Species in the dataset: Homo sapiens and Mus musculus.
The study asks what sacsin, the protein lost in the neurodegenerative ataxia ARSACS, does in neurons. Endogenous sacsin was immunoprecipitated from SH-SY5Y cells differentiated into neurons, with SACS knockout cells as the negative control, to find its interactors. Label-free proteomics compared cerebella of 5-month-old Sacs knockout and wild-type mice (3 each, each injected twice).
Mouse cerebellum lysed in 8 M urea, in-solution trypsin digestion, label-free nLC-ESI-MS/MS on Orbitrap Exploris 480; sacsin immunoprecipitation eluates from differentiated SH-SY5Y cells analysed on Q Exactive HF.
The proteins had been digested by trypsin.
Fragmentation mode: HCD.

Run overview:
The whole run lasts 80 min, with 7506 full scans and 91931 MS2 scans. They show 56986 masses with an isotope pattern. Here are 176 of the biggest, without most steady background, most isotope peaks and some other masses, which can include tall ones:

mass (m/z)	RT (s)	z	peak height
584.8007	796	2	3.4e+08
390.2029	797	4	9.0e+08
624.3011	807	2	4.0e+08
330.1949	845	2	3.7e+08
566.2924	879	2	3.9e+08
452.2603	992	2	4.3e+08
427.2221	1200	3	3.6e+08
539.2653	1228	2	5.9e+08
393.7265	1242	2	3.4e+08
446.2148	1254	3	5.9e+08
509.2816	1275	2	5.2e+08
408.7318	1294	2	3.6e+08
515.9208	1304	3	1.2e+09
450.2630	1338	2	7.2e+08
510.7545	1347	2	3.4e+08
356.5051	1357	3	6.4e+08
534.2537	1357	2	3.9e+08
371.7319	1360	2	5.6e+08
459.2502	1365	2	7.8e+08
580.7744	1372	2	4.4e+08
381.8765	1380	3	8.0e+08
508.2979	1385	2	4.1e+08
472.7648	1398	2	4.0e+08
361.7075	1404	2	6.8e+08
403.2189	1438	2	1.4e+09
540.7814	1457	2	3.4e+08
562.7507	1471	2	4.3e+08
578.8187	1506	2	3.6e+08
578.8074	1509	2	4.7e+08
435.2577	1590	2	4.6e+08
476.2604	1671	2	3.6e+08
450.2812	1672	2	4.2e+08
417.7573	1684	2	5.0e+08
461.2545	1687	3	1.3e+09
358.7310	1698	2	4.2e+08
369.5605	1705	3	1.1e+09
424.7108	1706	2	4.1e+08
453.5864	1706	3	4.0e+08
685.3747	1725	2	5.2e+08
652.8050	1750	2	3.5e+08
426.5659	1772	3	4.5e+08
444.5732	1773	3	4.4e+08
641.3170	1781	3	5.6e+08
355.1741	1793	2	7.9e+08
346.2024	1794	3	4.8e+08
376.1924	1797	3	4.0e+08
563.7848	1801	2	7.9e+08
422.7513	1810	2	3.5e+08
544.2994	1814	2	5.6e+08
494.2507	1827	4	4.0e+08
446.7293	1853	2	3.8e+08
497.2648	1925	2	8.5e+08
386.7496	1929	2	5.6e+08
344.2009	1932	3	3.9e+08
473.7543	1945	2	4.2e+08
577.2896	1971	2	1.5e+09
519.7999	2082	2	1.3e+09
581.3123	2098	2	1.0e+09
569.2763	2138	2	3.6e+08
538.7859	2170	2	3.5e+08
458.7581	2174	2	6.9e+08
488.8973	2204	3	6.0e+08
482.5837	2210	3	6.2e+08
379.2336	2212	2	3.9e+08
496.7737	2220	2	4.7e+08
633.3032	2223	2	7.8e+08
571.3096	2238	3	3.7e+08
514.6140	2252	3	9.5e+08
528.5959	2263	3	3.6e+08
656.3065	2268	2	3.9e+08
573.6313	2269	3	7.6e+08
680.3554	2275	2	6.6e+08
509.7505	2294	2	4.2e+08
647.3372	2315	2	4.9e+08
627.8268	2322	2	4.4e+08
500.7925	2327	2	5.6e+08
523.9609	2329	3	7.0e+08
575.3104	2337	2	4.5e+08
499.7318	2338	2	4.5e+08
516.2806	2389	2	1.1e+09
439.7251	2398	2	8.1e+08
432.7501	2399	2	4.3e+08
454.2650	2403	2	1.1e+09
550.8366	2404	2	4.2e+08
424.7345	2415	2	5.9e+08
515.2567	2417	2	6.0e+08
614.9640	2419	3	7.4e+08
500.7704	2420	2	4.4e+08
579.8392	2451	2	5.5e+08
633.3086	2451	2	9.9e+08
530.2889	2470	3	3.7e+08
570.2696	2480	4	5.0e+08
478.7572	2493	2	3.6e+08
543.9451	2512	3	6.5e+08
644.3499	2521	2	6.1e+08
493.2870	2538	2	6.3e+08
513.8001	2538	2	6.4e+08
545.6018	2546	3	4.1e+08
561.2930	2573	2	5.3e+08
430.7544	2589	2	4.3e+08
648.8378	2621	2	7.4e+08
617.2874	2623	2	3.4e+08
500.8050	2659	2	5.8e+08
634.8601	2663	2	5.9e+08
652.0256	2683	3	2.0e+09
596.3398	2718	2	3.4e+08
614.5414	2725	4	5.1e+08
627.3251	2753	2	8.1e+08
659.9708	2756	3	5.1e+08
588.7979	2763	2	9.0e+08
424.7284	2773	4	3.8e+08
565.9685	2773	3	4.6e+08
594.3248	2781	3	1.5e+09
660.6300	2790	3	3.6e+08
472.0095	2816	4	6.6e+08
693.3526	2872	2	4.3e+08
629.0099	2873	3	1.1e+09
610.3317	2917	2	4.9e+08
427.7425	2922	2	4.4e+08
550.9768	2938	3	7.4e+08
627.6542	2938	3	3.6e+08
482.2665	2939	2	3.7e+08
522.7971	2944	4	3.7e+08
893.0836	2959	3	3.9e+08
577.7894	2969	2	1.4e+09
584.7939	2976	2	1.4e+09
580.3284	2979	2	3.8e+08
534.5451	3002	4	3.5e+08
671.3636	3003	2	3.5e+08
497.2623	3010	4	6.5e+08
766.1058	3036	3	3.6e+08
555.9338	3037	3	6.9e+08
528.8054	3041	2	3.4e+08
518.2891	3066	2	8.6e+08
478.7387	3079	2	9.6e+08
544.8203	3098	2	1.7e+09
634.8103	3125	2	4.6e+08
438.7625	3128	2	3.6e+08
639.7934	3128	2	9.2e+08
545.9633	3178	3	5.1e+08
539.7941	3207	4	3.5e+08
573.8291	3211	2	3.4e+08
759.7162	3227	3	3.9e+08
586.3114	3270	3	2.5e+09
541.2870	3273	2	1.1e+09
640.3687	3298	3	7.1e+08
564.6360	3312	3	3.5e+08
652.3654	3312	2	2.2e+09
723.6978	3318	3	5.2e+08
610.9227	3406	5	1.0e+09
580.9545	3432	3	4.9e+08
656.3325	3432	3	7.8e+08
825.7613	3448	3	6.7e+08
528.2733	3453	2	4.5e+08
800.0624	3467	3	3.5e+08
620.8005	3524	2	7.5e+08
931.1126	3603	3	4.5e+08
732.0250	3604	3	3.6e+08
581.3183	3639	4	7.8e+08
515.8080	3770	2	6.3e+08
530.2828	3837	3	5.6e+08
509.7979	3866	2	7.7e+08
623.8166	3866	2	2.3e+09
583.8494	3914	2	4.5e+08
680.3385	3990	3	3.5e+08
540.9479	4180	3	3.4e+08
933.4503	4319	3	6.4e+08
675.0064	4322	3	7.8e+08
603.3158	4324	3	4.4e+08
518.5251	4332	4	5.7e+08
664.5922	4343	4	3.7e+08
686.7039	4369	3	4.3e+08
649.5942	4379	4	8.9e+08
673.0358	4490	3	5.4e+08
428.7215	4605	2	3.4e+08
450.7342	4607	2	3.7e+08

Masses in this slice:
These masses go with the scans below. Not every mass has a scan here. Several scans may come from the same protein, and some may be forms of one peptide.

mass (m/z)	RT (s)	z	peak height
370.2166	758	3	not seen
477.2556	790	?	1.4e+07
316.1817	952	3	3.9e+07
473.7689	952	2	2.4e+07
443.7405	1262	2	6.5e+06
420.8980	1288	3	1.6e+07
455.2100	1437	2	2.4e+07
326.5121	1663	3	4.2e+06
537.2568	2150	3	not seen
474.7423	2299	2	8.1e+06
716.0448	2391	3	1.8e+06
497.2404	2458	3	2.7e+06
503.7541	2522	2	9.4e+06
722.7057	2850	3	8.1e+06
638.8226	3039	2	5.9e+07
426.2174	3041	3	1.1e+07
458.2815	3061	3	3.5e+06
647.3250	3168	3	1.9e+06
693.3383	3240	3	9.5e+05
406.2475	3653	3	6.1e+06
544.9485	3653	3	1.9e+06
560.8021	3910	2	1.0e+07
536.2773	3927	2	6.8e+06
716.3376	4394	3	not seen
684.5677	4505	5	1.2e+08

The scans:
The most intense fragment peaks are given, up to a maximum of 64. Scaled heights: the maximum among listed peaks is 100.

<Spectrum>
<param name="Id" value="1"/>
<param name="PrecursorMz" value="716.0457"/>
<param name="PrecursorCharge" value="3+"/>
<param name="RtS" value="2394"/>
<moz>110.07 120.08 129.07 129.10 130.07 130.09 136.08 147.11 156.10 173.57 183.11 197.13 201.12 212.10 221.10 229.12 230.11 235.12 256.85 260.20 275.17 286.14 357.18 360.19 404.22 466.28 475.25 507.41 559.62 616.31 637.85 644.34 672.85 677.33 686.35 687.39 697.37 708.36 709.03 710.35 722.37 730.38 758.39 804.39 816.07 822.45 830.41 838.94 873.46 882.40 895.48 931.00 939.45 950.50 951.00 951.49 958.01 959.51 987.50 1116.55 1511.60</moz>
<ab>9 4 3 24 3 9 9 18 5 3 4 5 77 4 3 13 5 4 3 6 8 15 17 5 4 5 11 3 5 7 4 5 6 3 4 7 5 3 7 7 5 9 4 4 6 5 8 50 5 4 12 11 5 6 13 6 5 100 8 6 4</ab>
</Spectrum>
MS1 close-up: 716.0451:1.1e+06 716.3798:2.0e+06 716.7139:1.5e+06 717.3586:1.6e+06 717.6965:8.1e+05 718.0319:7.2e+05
Labelled peaks: 147.11 = y(1) +K, 275.17 = y(3) +GA, 404.22 = y(4) +E, 475.25 = y(5) +A, 687.39 = y(7) +LV, 873.46 = y(9) +GE, 987.50 = y(10) +N, 1116.55 = y(11) +E, 838.94 = y(16)^2+, 895.48 = y(17)^2+ +I, 931.00 = y(18)^2+ +A, 959.51 = y(19)^2+ +G, 229.12 = b(2) +DI, 286.14 = b(3) +G, 357.18 = b(4) +A, 730.38 = b(14)^2+, 129.10 = y(1)-H2O, 130.09 = y(1)-NH3, 830.41 = y(16)-NH3^2+, 950.50 = y(19)-H2O^2+, 951.00 = y(19)-NH3^2+, 201.12 = a(2), 129.07 = int. GA, 110.07 = Imm-H
Best candidate: DIGAIPRVHAENGELVAEGAK
Certainty: 99%
Protein: Dihydropyrimidinase-related protein 5 (Dpysl5, Q9EQF6)

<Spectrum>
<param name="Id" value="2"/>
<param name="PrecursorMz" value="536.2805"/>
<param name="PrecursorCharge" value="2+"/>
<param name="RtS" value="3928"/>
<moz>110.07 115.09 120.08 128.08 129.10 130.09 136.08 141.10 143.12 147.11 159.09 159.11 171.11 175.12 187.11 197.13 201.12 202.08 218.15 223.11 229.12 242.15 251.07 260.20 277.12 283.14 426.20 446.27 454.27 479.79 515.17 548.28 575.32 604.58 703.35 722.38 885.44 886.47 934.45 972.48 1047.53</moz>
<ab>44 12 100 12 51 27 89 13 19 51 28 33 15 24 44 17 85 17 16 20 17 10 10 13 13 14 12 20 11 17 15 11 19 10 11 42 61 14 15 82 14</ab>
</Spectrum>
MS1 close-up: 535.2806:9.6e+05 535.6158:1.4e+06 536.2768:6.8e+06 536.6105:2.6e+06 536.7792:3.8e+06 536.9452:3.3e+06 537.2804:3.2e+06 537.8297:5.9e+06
Labelled peaks: 147.11 = y(1) +K, 260.20 = y(2) +L, 446.27 = y(3) +W, 575.32 = y(4) +E, 722.38 = y(5) +F, 885.44 = y(6) +Y, 972.48 = y(7) +S, 187.11 = b(2) +VS, 129.10 = y(1)-H2O, 130.09 = y(1)-NH3, 159.11 = a(2), 120.08 = Imm-F, 136.08 = Imm-Y, 159.09 = Imm-W
Best candidate: VSYFEWLK
Certainty: 99%
Protein: Glutamate dehydrogenase 1, mitochondrial (Glud1, P26443) (or a close relative)

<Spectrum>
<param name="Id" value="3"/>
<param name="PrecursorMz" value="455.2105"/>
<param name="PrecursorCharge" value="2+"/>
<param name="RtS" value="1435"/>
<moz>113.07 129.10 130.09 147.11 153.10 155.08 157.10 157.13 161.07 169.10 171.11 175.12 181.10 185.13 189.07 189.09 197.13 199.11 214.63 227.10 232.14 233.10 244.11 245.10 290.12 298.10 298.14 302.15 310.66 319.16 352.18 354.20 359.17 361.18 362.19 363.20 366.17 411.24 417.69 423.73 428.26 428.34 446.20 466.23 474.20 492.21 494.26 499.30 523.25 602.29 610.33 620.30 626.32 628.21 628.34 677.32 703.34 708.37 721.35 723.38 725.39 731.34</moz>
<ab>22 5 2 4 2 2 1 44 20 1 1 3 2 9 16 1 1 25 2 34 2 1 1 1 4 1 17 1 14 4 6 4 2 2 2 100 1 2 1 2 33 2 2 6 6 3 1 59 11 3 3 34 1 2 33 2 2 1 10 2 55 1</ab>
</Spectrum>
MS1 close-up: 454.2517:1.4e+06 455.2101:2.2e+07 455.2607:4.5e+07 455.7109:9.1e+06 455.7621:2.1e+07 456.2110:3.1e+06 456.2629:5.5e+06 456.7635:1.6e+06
Labelled peaks: 147.11 = y(1) +K, 319.16 = y(3) +GD, 466.23 = y(4) +F, 523.25 = y(5) +G, 620.30 = y(6) +P, 310.66 = y(6)^2+, 721.35 = y(7) +T, 361.18 = y(7)^2+, 189.07 = b(2) +GM, 290.12 = b(3) +T, 129.10 = y(1)-H2O, 130.09 = y(1)-NH3, 602.29 = y(6)-H2O, 703.34 = y(7)-H2O, 352.18 = y(7)-H2O^2+, 417.69 = y(8)-H2O^2+, 161.07 = a(2), 446.20 = precursor-H2O^2+, 302.15 = int. PGF, 359.17 = int. PGFG, 474.20 = int. PGFGD
Best candidate: GMTPGFGDK
Certainty: 99%
Protein: Glutamate dehydrogenase 1, mitochondrial (Glud1, P26443)

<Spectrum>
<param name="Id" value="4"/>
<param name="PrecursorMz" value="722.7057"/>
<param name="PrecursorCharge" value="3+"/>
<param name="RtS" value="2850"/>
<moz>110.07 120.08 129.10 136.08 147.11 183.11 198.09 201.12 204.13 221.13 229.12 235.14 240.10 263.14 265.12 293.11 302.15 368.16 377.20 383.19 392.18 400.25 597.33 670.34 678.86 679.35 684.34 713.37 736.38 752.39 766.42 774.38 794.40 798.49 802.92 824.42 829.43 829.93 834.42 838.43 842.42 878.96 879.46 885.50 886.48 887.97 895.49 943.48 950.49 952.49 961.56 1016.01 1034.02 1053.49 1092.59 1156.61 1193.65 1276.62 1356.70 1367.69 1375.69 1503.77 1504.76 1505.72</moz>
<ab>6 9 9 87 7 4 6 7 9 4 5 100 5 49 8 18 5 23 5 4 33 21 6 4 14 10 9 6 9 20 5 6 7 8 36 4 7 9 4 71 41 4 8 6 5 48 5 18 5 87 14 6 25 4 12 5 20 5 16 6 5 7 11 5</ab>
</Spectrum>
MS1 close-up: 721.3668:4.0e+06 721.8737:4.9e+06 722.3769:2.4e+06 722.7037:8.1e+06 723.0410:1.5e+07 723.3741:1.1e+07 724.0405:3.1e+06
Labelled peaks: 147.11 = y(1) +K, 204.13 = y(2) +G, 400.25 = y(4) +PV, 798.49 = y(7) +NRK, 961.56 = y(8) +Y, 1092.59 = y(9) +M, 1193.65 = y(10) +T, 597.33 = y(10)^2+, 1356.70 = y(11) +Y, 678.86 = y(11)^2+, 1503.77 = y(12) +F, 752.39 = y(12)^2+, 802.92 = y(13)^2+ +T, 838.43 = y(14)^2+ +A, 887.97 = y(15)^2+ +V, 952.49 = y(16)^2+ +E, 1034.02 = y(17)^2+ +Y, 263.14 = b(2) +VY, 392.18 = b(3) +E, 129.10 = y(1)-H2O, 670.34 = y(11)-NH3^2+, 794.40 = y(13)-NH3^2+, 829.43 = y(14)-H2O^2+, 829.93 = y(14)-NH3^2+, 878.96 = y(15)-H2O^2+, 879.46 = y(15)-NH3^2+, 943.48 = y(16)-H2O^2+, 235.14 = a(2), 201.12 = int. EV-CO, 229.12 = int. EV, 265.12 = int. YT, 293.11 = int. YE, 120.08 = Imm-F, 136.08 = Imm-Y, 1504.76 = y(12) iso1
Best candidate: VYEVATFYTMYNRKPVGK
Certainty: 99%
Protein: NADH dehydrogenase [ubiquinone] flavoprotein 2, mitochondrial (Ndufv2, Q9D6J6)

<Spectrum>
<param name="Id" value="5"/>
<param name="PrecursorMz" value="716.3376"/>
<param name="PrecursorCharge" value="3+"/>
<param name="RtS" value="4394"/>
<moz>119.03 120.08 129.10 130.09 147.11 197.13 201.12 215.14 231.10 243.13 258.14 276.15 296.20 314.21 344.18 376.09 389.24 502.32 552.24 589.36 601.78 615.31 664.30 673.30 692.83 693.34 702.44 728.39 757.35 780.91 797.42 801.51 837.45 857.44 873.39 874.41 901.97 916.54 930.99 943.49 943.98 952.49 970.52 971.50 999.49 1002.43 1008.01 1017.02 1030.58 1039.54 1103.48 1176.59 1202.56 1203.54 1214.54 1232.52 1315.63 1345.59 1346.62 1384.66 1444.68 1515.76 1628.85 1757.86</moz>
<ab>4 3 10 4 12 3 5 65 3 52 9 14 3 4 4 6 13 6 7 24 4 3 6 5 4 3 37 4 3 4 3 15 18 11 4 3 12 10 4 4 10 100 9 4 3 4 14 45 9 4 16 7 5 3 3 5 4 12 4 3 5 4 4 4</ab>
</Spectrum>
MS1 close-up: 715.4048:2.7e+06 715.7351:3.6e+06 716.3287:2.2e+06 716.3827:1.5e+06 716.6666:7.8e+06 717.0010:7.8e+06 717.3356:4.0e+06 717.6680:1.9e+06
Labelled peaks: 147.11 = y(1) +K, 276.15 = y(2) +E, 873.39 = b(7), 1002.43 = b(8) +E, 1103.48 = b(9) +T, 552.24 = b(9)^2+, 1232.52 = b(10) +E, 129.10 = y(1)-H2O, 130.09 = y(1)-NH3, 258.14 = y(2)-H2O, 615.31 = y(6)-NH3
Best candidate: ERTEEPMETEPKGAADVEK selected as M+1
Certainty: 80%
Protein: Chromodomain-helicase-DNA-binding protein 4 (CHD4, Q14839, Homo sapiens), if the peptide is right

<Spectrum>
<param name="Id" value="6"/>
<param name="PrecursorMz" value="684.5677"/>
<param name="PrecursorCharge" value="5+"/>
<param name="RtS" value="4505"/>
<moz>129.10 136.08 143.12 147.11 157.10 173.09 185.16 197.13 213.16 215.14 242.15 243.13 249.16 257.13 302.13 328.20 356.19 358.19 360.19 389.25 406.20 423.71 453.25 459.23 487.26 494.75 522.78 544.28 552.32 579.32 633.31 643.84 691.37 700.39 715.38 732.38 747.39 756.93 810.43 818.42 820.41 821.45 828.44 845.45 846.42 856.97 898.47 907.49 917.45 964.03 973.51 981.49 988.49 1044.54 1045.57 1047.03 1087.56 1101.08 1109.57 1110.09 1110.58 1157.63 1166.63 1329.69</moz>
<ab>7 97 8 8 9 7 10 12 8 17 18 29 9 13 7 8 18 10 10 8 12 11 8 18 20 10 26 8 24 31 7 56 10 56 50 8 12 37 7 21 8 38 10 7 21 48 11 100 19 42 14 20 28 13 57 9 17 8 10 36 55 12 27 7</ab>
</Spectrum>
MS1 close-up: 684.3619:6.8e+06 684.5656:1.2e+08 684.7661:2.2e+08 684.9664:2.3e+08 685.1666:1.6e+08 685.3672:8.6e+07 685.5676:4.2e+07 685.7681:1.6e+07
Labelled peaks: 147.11 = y(1) +K, 389.25 = y(3) +NK, 973.51 = y(9), 487.26 = y(9)^2+, 1044.54 = y(10) +A, 522.78 = y(10)^2+, 1157.63 = y(11) +L, 579.32 = y(11)^2+, 643.84 = y(12)^2+ +E, 700.39 = y(13)^2+ +L, 756.93 = y(14)^2+ +I, 821.45 = y(15)^2+ +E, 856.97 = y(16)^2+ +A, 907.49 = y(17)^2+ +T, 964.03 = y(18)^2+ +L, 1045.57 = y(19)^2+ +Y, 1110.09 = y(20)^2+ +E, 1166.63 = y(21)^2+ +L, 157.10 = b(2) +VG, 356.19 = b(5) +AGA, 453.25 = b(6) +P, 552.32 = b(7) +V, 715.38 = b(8) +Y, 846.42 = b(9) +M, 917.45 = b(10) +A, 988.49 = b(11) +A, 1087.56 = b(12) +V, 1329.69 = b(14) +LE, 1101.08 = y(20)-H2O^2+, 129.10 = a(2), 328.20 = a(5), 818.42 = a(9), 173.09 = int. TA, 185.16 = int. VL-CO, 197.13 = int. PV, 213.16 = int. VL, 215.14 = int. LT, 242.15 = int. AAV, 243.13 = int. LE, 257.13 = int. NAA, 302.13 = int. TAE, 360.19 = int. PVY, 406.20 = int. LEY, 633.31 = int. PVYMAA, 136.08 = Imm-Y, 1110.58 = y(20)^2+ iso1
Best candidate: VGAGAPVYMAAVLEYLTAEILELAGNAARDNKK
Certainty: 99%
Protein: Histone H2A type 2-A (Hist2h2aa1, Q6GSS7) (or a close relative)

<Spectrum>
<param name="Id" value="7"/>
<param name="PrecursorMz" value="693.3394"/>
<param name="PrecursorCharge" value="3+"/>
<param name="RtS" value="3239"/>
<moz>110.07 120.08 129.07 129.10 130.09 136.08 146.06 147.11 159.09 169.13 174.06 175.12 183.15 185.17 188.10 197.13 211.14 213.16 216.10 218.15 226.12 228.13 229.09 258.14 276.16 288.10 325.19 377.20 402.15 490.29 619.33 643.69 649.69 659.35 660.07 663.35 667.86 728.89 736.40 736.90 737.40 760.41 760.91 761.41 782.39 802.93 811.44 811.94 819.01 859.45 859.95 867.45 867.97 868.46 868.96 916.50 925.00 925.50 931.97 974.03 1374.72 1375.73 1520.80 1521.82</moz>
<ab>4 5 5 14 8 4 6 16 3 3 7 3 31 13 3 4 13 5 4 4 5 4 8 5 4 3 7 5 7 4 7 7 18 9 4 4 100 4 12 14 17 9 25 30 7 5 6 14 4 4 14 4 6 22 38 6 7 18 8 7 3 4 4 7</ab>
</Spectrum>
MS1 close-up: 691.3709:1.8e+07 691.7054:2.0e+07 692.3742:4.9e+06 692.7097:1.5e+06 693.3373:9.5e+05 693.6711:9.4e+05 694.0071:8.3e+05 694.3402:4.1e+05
Labelled peaks: 175.12 = y(1) +R, 619.33 = y(10)^2+, 667.86 = y(11)^2+ +P, 782.39 = y(13)^2+ +ND, 174.06 = b(1) +(ac)-M, 288.10 = b(2) +N, 402.15 = b(3) +N, 659.35 = y(11)-NH3^2+, 146.06 = a(1), 159.09 = Imm-W
Best candidate: (ac)-MNNLNDPPNWNIRPNAR
Certainty: 90%
Protein: Coiled-coil domain-containing protein 127 (Ccdc127, Q3TC33)

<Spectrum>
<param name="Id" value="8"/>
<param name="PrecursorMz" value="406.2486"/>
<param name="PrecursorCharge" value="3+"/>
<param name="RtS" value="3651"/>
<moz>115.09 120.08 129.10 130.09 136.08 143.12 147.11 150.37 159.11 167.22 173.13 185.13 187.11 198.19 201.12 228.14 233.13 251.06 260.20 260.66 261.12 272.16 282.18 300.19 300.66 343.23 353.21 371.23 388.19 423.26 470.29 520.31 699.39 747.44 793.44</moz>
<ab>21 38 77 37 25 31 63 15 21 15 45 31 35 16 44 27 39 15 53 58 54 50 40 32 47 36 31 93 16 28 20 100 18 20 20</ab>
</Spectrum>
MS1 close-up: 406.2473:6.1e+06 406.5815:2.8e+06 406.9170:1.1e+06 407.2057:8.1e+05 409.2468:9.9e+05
Labelled peaks: 147.11 = y(1) +K, 260.20 = y(2) +I, 423.26 = y(3) +Y, 520.31 = y(4) +P, 260.66 = y(4)^2+, 747.44 = y(6) +LN, 187.11 = b(2) +VS, 300.19 = b(3) +L, 371.23 = b(4) +A, 470.29 = b(5) +V, 129.10 = y(1)-H2O, 130.09 = y(1)-NH3, 282.18 = b(3)-H2O, 353.21 = b(4)-H2O, 159.11 = a(2), 343.23 = a(4), 173.13 = int. SL-CO, 185.13 = int. LA, 201.12 = int. SL, 228.14 = int. LN, 233.13 = int. PY-CO, 261.12 = int. PY, 272.16 = int. SLA, 136.08 = Imm-Y
Best candidate: VSLAVLNPYIK
Certainty: 99%
Protein: ATP synthase peripheral stalk subunit OSCP, mitochondrial (Atp5po, Q9DB20)

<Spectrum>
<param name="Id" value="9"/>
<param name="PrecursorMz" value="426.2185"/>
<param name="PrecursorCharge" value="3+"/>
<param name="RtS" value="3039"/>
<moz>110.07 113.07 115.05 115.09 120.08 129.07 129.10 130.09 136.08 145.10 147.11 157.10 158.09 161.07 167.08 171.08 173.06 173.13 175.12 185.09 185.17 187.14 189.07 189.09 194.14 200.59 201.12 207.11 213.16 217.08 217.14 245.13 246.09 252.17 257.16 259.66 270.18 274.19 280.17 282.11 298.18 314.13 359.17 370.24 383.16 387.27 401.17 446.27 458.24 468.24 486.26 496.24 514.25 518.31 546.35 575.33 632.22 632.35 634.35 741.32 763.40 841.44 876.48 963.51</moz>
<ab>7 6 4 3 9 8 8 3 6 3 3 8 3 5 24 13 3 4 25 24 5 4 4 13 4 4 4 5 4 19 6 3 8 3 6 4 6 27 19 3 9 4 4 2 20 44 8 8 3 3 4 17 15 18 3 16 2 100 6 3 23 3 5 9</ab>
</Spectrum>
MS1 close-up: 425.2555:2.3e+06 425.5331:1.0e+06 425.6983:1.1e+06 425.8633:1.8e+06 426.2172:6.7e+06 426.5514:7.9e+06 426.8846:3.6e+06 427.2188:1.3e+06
Labelled peaks: 175.12 = y(1) +R, 274.19 = y(2) +V, 387.27 = y(3) +I, 194.14 = y(3)^2+, 518.31 = y(4) +M, 259.66 = y(4)^2+, 575.33 = y(5) +G, 632.35 = y(6) +G, 763.40 = y(7) +M, 876.48 = y(8) +I, 963.51 = y(9) +S, 217.08 = b(2) +TD, 314.13 = b(3) +P, 401.17 = b(4) +S, 514.25 = b(5) +I, 158.09 = y(1)-NH3, 257.16 = y(2)-NH3, 370.24 = y(3)-NH3, 383.16 = b(4)-H2O, 496.24 = b(5)-H2O, 741.32 = b(8)-H2O, 189.09 = a(2), 486.26 = a(5), 115.05 = int. GG, 157.10 = int. PS-CO, 161.07 = int. MG-CO, 167.08 = int. PS-H2O, 173.13 = int. SI-CO, 185.09 = int. PS, 185.17 = int. IV-CO, 189.07 = int. MG, 201.12 = int. SI, 213.16 = int. IV, 246.09 = int. MGG, 280.17 = int. PSI-H2O, 298.18 = int. PSI, 359.17 = int. IMGG
Best candidate: TDPSIMGGMIVR
Certainty: 99%
Protein: ATP synthase peripheral stalk subunit OSCP, mitochondrial (Atp5po, Q9DB20)

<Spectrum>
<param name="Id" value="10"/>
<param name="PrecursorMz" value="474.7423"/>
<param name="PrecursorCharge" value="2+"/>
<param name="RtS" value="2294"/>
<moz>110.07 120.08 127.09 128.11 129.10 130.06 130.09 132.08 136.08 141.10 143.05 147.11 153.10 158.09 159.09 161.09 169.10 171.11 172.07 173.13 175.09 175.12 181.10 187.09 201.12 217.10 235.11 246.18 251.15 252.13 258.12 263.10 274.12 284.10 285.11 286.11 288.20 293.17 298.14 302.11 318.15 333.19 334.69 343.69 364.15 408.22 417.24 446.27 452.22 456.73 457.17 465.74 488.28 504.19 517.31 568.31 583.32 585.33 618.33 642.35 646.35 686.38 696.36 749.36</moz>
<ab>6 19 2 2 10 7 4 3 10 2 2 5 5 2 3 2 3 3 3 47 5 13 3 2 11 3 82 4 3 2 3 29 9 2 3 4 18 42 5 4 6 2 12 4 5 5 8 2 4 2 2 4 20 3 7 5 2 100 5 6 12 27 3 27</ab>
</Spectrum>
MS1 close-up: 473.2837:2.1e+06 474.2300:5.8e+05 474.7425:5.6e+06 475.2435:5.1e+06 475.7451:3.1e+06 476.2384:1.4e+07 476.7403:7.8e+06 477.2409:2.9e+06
Labelled peaks: 175.12 = y(1) +R, 288.20 = y(2) +L, 417.24 = y(3) +E, 488.28 = y(4) +A, 585.33 = y(5) +P, 293.17 = y(5)^2+, 686.38 = y(6) +T, 343.69 = y(6)^2+, 263.10 = b(2) +DF, 364.15 = b(3) +T, 158.09 = y(1)-NH3, 568.31 = y(5)-NH3, 334.69 = y(6)-H2O^2+, 408.22 = y(7)-H2O^2+, 235.11 = a(2), 465.74 = precursor-H2O^2+, 141.10 = int. PA-CO, 169.10 = int. PA, 298.14 = int. PAE, 120.08 = Imm-F
Best candidate: DFTPAELR
Certainty: 99%
Protein: Membrane-associated progesterone receptor component 1 (Pgrmc1, O55022)

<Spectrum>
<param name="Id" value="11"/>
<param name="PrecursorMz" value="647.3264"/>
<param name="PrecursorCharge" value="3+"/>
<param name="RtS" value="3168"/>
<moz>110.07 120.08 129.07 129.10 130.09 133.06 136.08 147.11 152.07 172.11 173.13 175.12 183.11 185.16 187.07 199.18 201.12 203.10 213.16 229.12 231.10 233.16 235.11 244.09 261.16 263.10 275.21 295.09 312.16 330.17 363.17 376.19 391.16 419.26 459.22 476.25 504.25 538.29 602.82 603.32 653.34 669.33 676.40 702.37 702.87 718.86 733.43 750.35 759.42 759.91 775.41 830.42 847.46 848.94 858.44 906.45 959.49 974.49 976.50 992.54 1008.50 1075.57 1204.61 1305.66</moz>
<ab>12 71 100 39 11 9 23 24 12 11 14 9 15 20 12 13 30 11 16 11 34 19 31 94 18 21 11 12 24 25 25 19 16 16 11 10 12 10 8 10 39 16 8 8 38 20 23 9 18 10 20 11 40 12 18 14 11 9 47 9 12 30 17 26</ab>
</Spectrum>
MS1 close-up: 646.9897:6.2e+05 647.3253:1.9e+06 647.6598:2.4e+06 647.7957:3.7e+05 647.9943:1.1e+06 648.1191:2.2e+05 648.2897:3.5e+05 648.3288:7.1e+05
Labelled peaks: nothing assigned
Best candidate: none found

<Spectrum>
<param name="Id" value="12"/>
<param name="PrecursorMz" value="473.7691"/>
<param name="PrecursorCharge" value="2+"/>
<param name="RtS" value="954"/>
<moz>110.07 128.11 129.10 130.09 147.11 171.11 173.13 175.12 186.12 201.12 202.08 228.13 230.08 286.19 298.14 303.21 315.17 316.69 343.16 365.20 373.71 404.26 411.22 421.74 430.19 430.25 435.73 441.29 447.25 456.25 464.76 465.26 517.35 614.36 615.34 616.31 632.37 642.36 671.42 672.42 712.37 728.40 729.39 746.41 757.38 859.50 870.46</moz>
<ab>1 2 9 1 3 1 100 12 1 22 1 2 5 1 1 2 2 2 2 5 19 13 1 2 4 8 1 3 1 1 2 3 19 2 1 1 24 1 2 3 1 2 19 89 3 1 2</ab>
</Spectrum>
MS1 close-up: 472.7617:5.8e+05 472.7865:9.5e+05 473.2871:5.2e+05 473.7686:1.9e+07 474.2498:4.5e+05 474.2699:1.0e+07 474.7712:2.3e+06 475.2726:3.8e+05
Labelled peaks: 175.12 = y(1) +R, 303.21 = y(2) +K, 404.26 = y(3) +T, 517.35 = y(4) +I, 632.37 = y(5) +D, 316.69 = y(5)^2+, 746.41 = y(6) +N, 373.71 = y(6)^2+, 859.50 = y(7) +L, 430.25 = y(7)^2+, 201.12 = b(2) +SL, 315.17 = b(3) +N, 430.19 = b(4) +D, 286.19 = y(2)-NH3, 614.36 = y(5)-H2O, 615.34 = y(5)-NH3, 728.40 = y(6)-H2O, 729.39 = y(6)-NH3, 365.20 = y(6)-NH3^2+, 421.74 = y(7)-NH3^2+, 298.14 = b(3)-NH3, 173.13 = a(2), 464.76 = precursor-H2O^2+, 465.26 = precursor-NH3^2+, 202.08 = int. ND-CO, 228.13 = int. LN, 230.08 = int. ND
Best candidate: SLNDITKR
Certainty: 99%
Protein: ATP synthase peripheral stalk subunit OSCP, mitochondrial (Atp5po, Q9DB20)

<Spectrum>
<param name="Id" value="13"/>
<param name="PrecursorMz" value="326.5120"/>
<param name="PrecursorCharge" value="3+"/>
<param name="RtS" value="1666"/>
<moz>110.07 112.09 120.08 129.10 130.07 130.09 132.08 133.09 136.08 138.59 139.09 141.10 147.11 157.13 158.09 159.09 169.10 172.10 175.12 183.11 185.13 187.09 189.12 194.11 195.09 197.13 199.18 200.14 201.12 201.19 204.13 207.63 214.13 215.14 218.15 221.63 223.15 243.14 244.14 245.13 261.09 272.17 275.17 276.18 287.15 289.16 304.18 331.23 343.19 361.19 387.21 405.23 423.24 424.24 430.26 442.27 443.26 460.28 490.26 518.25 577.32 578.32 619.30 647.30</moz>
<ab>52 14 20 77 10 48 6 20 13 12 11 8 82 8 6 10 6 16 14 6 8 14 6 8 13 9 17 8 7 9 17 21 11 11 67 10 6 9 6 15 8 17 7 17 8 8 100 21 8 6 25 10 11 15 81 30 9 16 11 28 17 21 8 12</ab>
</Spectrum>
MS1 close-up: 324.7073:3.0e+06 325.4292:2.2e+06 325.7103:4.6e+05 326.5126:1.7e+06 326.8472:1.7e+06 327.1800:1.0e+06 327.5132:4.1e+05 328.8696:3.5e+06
Labelled peaks: 147.11 = y(1) +K, 218.15 = y(2) +A, 331.23 = y(3) +L, 460.28 = y(4) +E, 304.18 = b(2) +RF, 387.21 = b(3) +T(-h2o), 194.11 = b(3)^2+, 518.25 = b(4) +M, 647.30 = b(5) +E, 129.10 = y(1)-H2O, 130.09 = y(1)-NH3, 200.14 = y(2)-H2O, 201.12 = y(2)-NH3, 442.27 = y(4)-H2O, 287.15 = b(2)-NH3, 276.18 = a(2), 490.26 = a(4), 619.30 = a(5), 157.13 = int. LA-CO, 185.13 = int. LA, 215.14 = int. EL-CO, 243.14 = int. EL, 261.09 = int. ME, 112.09 = Imm-R-NH3, 120.08 = Imm-F
Best candidate: RFT(-h2o)MELAK
Certainty: 85%
Protein: Glutamate dehydrogenase 1, mitochondrial (Glud1, P26443) (or a close relative)

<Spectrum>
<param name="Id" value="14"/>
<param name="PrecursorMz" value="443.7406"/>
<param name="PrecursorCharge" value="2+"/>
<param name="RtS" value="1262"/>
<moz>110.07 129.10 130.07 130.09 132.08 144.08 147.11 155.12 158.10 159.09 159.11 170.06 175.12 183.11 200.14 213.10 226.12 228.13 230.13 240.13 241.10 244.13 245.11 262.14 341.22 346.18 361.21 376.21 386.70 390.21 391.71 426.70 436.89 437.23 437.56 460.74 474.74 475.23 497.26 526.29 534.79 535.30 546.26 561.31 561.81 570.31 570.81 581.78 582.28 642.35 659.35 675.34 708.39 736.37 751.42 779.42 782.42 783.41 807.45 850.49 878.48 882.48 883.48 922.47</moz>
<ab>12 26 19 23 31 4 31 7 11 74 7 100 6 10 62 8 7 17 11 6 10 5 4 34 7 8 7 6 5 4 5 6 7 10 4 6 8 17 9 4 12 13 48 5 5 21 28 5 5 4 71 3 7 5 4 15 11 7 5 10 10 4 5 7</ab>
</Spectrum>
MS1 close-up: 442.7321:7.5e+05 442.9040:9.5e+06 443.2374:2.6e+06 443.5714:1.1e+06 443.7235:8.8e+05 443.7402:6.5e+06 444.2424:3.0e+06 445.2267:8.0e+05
Labelled peaks: 175.12 = y(1) +R, 346.18 = y(3) +NG, 475.23 = y(4) +E, 546.26 = y(5) +A, 659.35 = y(6) +L, 228.13 = b(2) +NL, 341.22 = b(3) +L, 200.14 = a(2)
Best candidate: NLLAENGR
Certainty: 98%
Protein: ATP synthase peripheral stalk subunit OSCP, mitochondrial (Atp5po, Q9DB20)

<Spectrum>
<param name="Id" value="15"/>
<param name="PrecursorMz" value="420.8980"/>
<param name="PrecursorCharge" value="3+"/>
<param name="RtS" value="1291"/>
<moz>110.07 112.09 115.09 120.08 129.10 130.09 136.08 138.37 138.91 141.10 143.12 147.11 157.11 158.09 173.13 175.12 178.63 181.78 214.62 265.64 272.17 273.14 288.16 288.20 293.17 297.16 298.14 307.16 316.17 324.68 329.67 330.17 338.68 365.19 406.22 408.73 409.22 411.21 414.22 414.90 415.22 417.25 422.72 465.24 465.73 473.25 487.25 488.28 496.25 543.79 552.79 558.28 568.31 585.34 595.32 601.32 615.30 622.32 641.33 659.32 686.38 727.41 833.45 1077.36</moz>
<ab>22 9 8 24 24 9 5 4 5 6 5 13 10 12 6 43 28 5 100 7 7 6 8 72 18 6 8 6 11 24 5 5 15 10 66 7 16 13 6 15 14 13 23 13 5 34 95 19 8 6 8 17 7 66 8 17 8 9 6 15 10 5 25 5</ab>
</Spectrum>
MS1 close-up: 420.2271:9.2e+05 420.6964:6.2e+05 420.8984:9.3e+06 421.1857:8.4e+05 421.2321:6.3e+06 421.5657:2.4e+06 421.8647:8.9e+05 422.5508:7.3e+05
Compared with scan 10, this peptide measures about 312.20 Da heavier. Shared peaks include scan 10's y(1), y(2), y(3), y(4), y(5), y(5)^2+ and y(6).
Labelled peaks: 175.12 = y(1) +R, 288.20 = y(2) +L, 417.25 = y(3) +E, 488.28 = y(4) +A, 585.34 = y(5) +P, 293.17 = y(5)^2+, 686.38 = y(6) +T, 833.45 = y(7) +F, 552.79 = y(9)^2+ +RD, 157.11 = b(2)^2+ +RR, 214.62 = b(3)^2+ +D, 288.16 = b(4)^2+ +F, 338.68 = b(5)^2+ +T, 422.72 = b(7)^2+ +PA, 487.25 = b(8)^2+ +E, 543.79 = b(9)^2+ +L, 158.09 = y(1)-NH3, 568.31 = y(5)-NH3, 465.73 = y(8)-H2O^2+, 411.21 = b(3)-NH3, 558.28 = b(4)-NH3, 659.32 = b(5)-NH3, 329.67 = b(5)-H2O^2+, 330.17 = b(5)-NH3^2+, 414.22 = b(7)-NH3^2+, 414.90 = precursor-H2O^3+, 415.22 = precursor-NH3^3+, 298.14 = int. PAE, 112.09 = Imm-R-NH3, 120.08 = Imm-F
Best candidate: RRDFTPAELR
Certainty: 99%
Protein: Membrane-associated progesterone receptor component 1 (Pgrmc1, O55022)

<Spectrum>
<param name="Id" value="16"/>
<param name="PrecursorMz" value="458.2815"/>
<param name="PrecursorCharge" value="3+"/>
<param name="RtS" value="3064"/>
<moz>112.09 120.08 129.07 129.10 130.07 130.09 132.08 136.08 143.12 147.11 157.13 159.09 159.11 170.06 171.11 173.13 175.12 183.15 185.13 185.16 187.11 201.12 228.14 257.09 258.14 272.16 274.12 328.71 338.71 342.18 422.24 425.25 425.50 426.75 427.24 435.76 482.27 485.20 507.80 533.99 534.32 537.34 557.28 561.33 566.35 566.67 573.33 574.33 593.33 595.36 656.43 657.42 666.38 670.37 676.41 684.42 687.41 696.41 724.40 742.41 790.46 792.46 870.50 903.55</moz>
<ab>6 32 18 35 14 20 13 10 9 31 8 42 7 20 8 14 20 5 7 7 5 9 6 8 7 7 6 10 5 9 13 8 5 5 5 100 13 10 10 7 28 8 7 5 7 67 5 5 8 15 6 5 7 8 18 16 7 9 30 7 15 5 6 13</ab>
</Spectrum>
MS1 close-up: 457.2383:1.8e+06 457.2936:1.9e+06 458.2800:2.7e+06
Against scan 8, the neutral mass is about 156.10 Da heavier. Recurring here: that scan's b(2). Moved by the same mass, divided by the ion's charge: scan 8's y(4) to 676.41 (y(5) here), y(4)^2+ to 338.71 (y(5)^2+ here), y(6) to 903.55 (y(7) here).
Labelled peaks: 175.12 = y(1) +R, 676.41 = y(5), 338.71 = y(5)^2+, 790.46 = y(6) +N, 903.55 = y(7) +L, 187.11 = b(2) +VS, 159.11 = a(2), 112.09 = Imm-R-NH3, 136.08 = Imm-Y
Best candidate: VSLAVLNPYIKR
Certainty: 80%
Protein: ATP synthase peripheral stalk subunit OSCP, mitochondrial (Atp5po, Q9DB20), if the peptide is right

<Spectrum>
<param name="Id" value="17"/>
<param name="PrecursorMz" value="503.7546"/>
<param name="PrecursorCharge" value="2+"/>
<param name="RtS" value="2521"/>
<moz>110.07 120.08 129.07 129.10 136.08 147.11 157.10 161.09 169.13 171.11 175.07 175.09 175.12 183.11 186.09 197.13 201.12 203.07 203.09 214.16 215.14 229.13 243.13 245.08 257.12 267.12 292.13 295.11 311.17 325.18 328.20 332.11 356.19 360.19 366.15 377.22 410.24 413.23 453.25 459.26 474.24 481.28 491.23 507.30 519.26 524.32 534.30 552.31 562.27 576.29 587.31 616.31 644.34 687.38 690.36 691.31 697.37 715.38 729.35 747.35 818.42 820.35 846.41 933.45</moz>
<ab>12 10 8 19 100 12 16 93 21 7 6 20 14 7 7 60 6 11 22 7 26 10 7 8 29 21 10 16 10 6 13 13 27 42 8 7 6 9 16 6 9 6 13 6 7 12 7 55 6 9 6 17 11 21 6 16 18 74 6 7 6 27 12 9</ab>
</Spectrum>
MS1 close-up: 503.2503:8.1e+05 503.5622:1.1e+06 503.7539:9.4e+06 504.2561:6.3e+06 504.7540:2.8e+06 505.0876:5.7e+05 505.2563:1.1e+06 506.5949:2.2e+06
Relative to scan 6, this peptide measures about 2412.31 Da lighter. The peaks in common include that scan's b(2), b(5), b(6), b(7), b(8) and b(9).
Labelled peaks: 161.09 = y(2) +AA, 292.13 = y(3) +M, 157.10 = b(2) +VG, 356.19 = b(5) +AGA, 453.25 = b(6) +P, 552.31 = b(7) +V, 715.38 = b(8) +Y, 846.41 = b(9) +M, 534.30 = b(7)-H2O, 697.37 = b(8)-H2O, 129.10 = a(2), 328.20 = a(5), 524.32 = a(7), 687.38 = a(8), 129.07 = int. GA, 169.13 = int. PV-CO, 175.09 = int. MA-CO, 186.09 = int. GAG, 197.13 = int. PV, 203.09 = int. MA, 257.12 = int. GAGA, 267.12 = int. YM-CO, 295.11 = int. YM, 325.18 = int. GAPV, 360.19 = int. PVY, 366.15 = int. YMA, 491.23 = int. PVYM, 136.08 = Imm-Y
Best candidate: VGAGAPVYMAA
Certainty: 99%
Protein: Histone H2A type 2-A (Hist2h2aa1, Q6GSS7) (or a close relative)

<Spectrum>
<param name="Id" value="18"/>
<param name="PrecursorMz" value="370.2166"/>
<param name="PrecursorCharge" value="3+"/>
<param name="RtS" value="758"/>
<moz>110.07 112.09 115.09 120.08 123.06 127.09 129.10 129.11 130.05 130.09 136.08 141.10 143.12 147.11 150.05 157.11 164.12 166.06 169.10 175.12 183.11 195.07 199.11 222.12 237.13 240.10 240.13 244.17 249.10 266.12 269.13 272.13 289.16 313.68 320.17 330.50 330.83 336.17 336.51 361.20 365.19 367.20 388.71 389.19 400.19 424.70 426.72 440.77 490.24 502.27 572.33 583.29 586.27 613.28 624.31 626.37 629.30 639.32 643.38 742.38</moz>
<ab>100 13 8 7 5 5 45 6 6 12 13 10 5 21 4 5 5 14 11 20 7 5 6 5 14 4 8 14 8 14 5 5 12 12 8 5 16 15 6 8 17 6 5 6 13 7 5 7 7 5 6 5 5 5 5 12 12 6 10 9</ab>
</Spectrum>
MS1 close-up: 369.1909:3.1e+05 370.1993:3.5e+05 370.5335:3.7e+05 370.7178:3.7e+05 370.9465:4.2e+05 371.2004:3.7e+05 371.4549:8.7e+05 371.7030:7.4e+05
Labelled peaks: nothing assigned
Best candidate: no peptide assigned

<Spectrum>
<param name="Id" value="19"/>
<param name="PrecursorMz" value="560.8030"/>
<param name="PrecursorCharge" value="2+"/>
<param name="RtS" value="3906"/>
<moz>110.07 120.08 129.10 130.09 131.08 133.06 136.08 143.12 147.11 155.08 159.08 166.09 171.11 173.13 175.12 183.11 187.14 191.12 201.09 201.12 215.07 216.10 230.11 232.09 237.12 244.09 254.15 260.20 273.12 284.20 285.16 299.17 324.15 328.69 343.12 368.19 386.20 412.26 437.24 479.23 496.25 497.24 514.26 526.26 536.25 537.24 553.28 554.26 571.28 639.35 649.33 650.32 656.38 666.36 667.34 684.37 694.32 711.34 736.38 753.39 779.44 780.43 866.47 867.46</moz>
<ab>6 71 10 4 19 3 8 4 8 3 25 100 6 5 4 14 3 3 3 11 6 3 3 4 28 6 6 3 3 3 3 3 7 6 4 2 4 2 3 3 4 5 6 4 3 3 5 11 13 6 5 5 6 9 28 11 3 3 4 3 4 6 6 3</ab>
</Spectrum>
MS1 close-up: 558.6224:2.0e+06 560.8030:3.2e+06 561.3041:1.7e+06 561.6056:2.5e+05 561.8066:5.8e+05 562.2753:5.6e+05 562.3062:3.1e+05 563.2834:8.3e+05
Labelled peaks: 166.09 = y(1) +F, 237.12 = y(2) +A, 324.15 = y(3) +S, 437.24 = y(4) +I, 171.11 = b(2) +LG, 285.16 = b(3) +N, 386.20 = b(4) +T, 514.26 = b(5) +Q, 571.28 = b(6) +G, 684.37 = b(7) +I, 368.19 = b(4)-H2O, 496.25 = b(5)-H2O, 497.24 = b(5)-NH3, 553.28 = b(6)-H2O, 554.26 = b(6)-NH3, 666.36 = b(7)-H2O, 667.34 = b(7)-NH3, 779.44 = b(8)-H2O, 780.43 = b(8)-NH3, 866.47 = b(9)-H2O, 867.46 = b(9)-NH3, 143.12 = a(2), 656.38 = a(7), 131.08 = int. SA-CO, 159.08 = int. SA, 173.13 = int. IS-CO, 183.11 = int. IS-H2O, 201.12 = int. IS, 216.10 = int. NT, 230.11 = int. TQ, 273.12 = int. GNT, 284.20 = int. GII, 299.17 = int. QGI, 120.08 = Imm-F
Best candidate: LGNTQGIISAF
Certainty: 99%
Protein: ATP synthase peripheral stalk subunit OSCP, mitochondrial (Atp5po, Q9DB20)

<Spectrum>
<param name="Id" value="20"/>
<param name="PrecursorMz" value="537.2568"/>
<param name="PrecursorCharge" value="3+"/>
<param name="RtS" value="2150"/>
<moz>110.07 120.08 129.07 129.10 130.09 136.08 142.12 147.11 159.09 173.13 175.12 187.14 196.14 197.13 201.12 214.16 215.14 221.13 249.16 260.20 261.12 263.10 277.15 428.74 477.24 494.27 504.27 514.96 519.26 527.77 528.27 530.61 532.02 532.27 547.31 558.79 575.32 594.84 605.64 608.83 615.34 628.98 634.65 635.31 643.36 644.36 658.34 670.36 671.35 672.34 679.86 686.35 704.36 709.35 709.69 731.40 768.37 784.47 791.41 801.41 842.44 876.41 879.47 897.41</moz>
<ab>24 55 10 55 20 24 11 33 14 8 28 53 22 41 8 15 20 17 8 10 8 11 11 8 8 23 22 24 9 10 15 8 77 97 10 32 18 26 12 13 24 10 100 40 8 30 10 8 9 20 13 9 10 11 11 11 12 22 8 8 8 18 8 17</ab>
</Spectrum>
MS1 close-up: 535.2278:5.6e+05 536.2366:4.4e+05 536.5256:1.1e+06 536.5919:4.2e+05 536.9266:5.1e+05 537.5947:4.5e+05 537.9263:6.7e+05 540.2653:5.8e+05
Labelled peaks: 175.12 = y(1) +R, 504.27 = y(4) +SEL, 575.32 = y(5) +A, 704.36 = y(6) +E, 876.41 = y(8) +GD, 686.35 = y(6)-H2O, 670.36 = b(6)-CH4SO
Best candidate: KMDLM(ox)VGDEASELR
Certainty: 65%
Lower-ranked matches: KM(ox)DLMVGDEASELR 25%
Protein: Isoform 2 of Actin-related protein 2 (ACTR2, P61160-2, Homo sapiens)

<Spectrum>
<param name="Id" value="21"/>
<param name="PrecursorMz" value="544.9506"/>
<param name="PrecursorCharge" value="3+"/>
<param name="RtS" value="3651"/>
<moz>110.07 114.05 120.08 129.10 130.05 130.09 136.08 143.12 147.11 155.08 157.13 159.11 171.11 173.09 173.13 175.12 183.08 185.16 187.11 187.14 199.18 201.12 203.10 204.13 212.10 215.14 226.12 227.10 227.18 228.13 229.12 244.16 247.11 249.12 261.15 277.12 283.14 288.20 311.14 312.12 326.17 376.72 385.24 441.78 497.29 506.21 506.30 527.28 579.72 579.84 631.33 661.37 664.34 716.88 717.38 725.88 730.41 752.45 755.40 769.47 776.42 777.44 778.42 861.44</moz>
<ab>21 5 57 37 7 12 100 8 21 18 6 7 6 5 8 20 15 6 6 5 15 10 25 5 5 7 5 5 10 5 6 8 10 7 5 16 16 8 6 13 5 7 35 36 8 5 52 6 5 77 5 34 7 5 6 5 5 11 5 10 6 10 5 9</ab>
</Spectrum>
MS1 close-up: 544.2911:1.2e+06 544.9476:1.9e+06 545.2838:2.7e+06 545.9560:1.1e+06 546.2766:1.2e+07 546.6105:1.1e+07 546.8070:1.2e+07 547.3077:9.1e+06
Labelled peaks: 175.12 = y(1) +R, 769.47 = y(6), 385.24 = y(6)^2+, 441.78 = y(7)^2+ +L, 506.30 = y(8)^2+ +E, 579.84 = y(9)^2+ +F, 661.37 = y(10)^2+ +Y, 725.88 = y(11)^2+ +E, 183.08 = b(2) +(pyro)-EA, 312.12 = b(3) +E, 752.45 = y(6)-NH3, 376.72 = y(6)-NH3^2+, 497.29 = y(8)-H2O^2+, 716.88 = y(11)-H2O^2+, 717.38 = y(11)-NH3^2+, 155.08 = a(2), 227.10 = int. PE, 249.12 = int. FE-CO, 277.12 = int. FE, 283.14 = int. YF-CO, 311.14 = int. YF, 120.08 = Imm-F, 136.08 = Imm-Y
Best candidate: (pyro)-EAEYFELPELVRR
Certainty: 75%
Protein: BTB/POZ domain-containing protein KCTD12 (Kctd12, Q6WVG3), if the peptide is right

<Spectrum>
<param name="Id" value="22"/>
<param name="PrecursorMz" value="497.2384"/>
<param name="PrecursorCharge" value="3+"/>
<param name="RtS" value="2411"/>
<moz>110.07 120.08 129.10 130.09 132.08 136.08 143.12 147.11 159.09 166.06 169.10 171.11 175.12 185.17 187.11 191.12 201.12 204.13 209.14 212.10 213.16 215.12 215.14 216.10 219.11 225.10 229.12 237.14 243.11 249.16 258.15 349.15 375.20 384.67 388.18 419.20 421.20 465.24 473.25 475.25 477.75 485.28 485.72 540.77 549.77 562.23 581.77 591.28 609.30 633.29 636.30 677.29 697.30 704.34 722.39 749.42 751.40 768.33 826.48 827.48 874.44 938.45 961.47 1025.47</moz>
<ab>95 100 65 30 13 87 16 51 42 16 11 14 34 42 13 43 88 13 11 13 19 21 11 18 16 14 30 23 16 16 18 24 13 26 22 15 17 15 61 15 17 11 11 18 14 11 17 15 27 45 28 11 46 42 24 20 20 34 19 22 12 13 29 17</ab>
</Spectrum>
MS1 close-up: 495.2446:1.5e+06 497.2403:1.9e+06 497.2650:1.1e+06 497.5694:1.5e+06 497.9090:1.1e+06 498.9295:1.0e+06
Labelled peaks: 175.12 = y(1) +R, 697.30 = y(5), 349.15 = y(5)^2+, 768.33 = y(6) +A, 384.67 = y(6)^2+, 938.45 = y(8) +GL, 1025.47 = y(9) +S, 581.77 = y(10)^2+ +H, 388.18 = y(10)^3+, 421.20 = y(11)^3+ +V, 229.12 = b(2) +DI, 465.24 = b(4) +VH, 609.30 = b(6) +SG, 722.39 = b(7) +L, 704.34 = y(6)-CH4SO, 874.44 = y(8)-CH4SO, 549.77 = y(10)-CH4SO^2+, 201.12 = a(2), 258.15 = int. SGL, 110.07 = Imm-H, 136.08 = Imm-Y
Best candidate: DIVHSGLAYT(-h2o)M(ox)ER
Certainty: 65%
Lower-ranked matches: DIVHSGLAYTM(ox)E(-h2o)R 25%
Protein: Glutamate dehydrogenase 1, mitochondrial (Glud1, P26443)

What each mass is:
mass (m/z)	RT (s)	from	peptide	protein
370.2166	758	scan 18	unassigned	-
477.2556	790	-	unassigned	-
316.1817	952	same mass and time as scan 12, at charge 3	SLNDITKR	Atp5po
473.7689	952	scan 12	SLNDITKR	Atp5po
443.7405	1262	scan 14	NLLAENGR	Atp5po
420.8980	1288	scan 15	RRDFTPAELR	Pgrmc1
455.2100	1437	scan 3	GMTPGFGDK	Glud1
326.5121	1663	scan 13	RFT(-h2o)MELAK	Glud1 (or a close relative)
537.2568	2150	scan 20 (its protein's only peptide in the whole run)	KMDLM(ox)VGDEASELR (site uncertain)	ACTR2 (rests on one peptide)
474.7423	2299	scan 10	DFTPAELR	Pgrmc1
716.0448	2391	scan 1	DIGAIPRVHAENGELVAEGAK	Dpysl5
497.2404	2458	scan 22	DIVHSGLAYT(-h2o)M(ox)ER (site uncertain)	Glud1
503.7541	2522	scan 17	VGAGAPVYMAA	Hist2h2aa1 (or a close relative)
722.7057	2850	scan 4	VYEVATFYTMYNRKPVGK	Ndufv2
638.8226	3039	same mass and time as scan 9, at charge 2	TDPSIMGGMIVR	Atp5po
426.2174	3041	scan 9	TDPSIMGGMIVR	Atp5po
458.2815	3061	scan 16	VSLAVLNPYIKR (uncertain)	Atp5po, if the peptide is right
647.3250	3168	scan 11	unassigned	-
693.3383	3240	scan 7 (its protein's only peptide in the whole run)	(ac)-MNNLNDPPNWNIRPNAR	Ccdc127 (rests on one peptide)
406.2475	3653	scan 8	VSLAVLNPYIK	Atp5po
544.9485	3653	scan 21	(pyro)-EAEYFELPELVRR (uncertain)	Kctd12, if the peptide is right
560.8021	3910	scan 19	LGNTQGIISAF	Atp5po
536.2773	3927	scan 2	VSYFEWLK	Glud1 (or a close relative)
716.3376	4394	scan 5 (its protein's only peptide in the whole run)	ERTEEPMETEPKGAADVEK selected as M+1 (uncertain)	CHD4, if the peptide is right (rests on one peptide)
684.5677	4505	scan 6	VGAGAPVYMAAVLEYLTAEILELAGNAARDNKK	Hist2h2aa1 (or a close relative)

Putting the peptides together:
- Scans 2, 3, 13 and 22: 4 peptides of Glutamate dehydrogenase 1, mitochondrial (Glud1, P26443). These scans cover residues 204-211, 294-302, 437-444 and 504-516 of its 558 residues. 2 of the peptides could also come from a close relative.
- Scans 6 and 17: 2 peptides of Histone H2A type 2-A (Hist2h2aa1, Q6GSS7). These scans cover residues 44-76 of its 130 residues. Each could also come from a close relative.
- Scans 8, 9, 12, 14 and 19: 5 peptides of ATP synthase peripheral stalk subunit OSCP, mitochondrial (Atp5po, Q9DB20). These scans cover residues 74-84, 91-98, 110-128 and 177-188 of its 213 residues. Scan 16 may belong here too.
- Scans 10 and 15: 2 peptides of Membrane-associated progesterone receptor component 1 (Pgrmc1, O55022). These scans cover residues 70-79 of its 195 residues.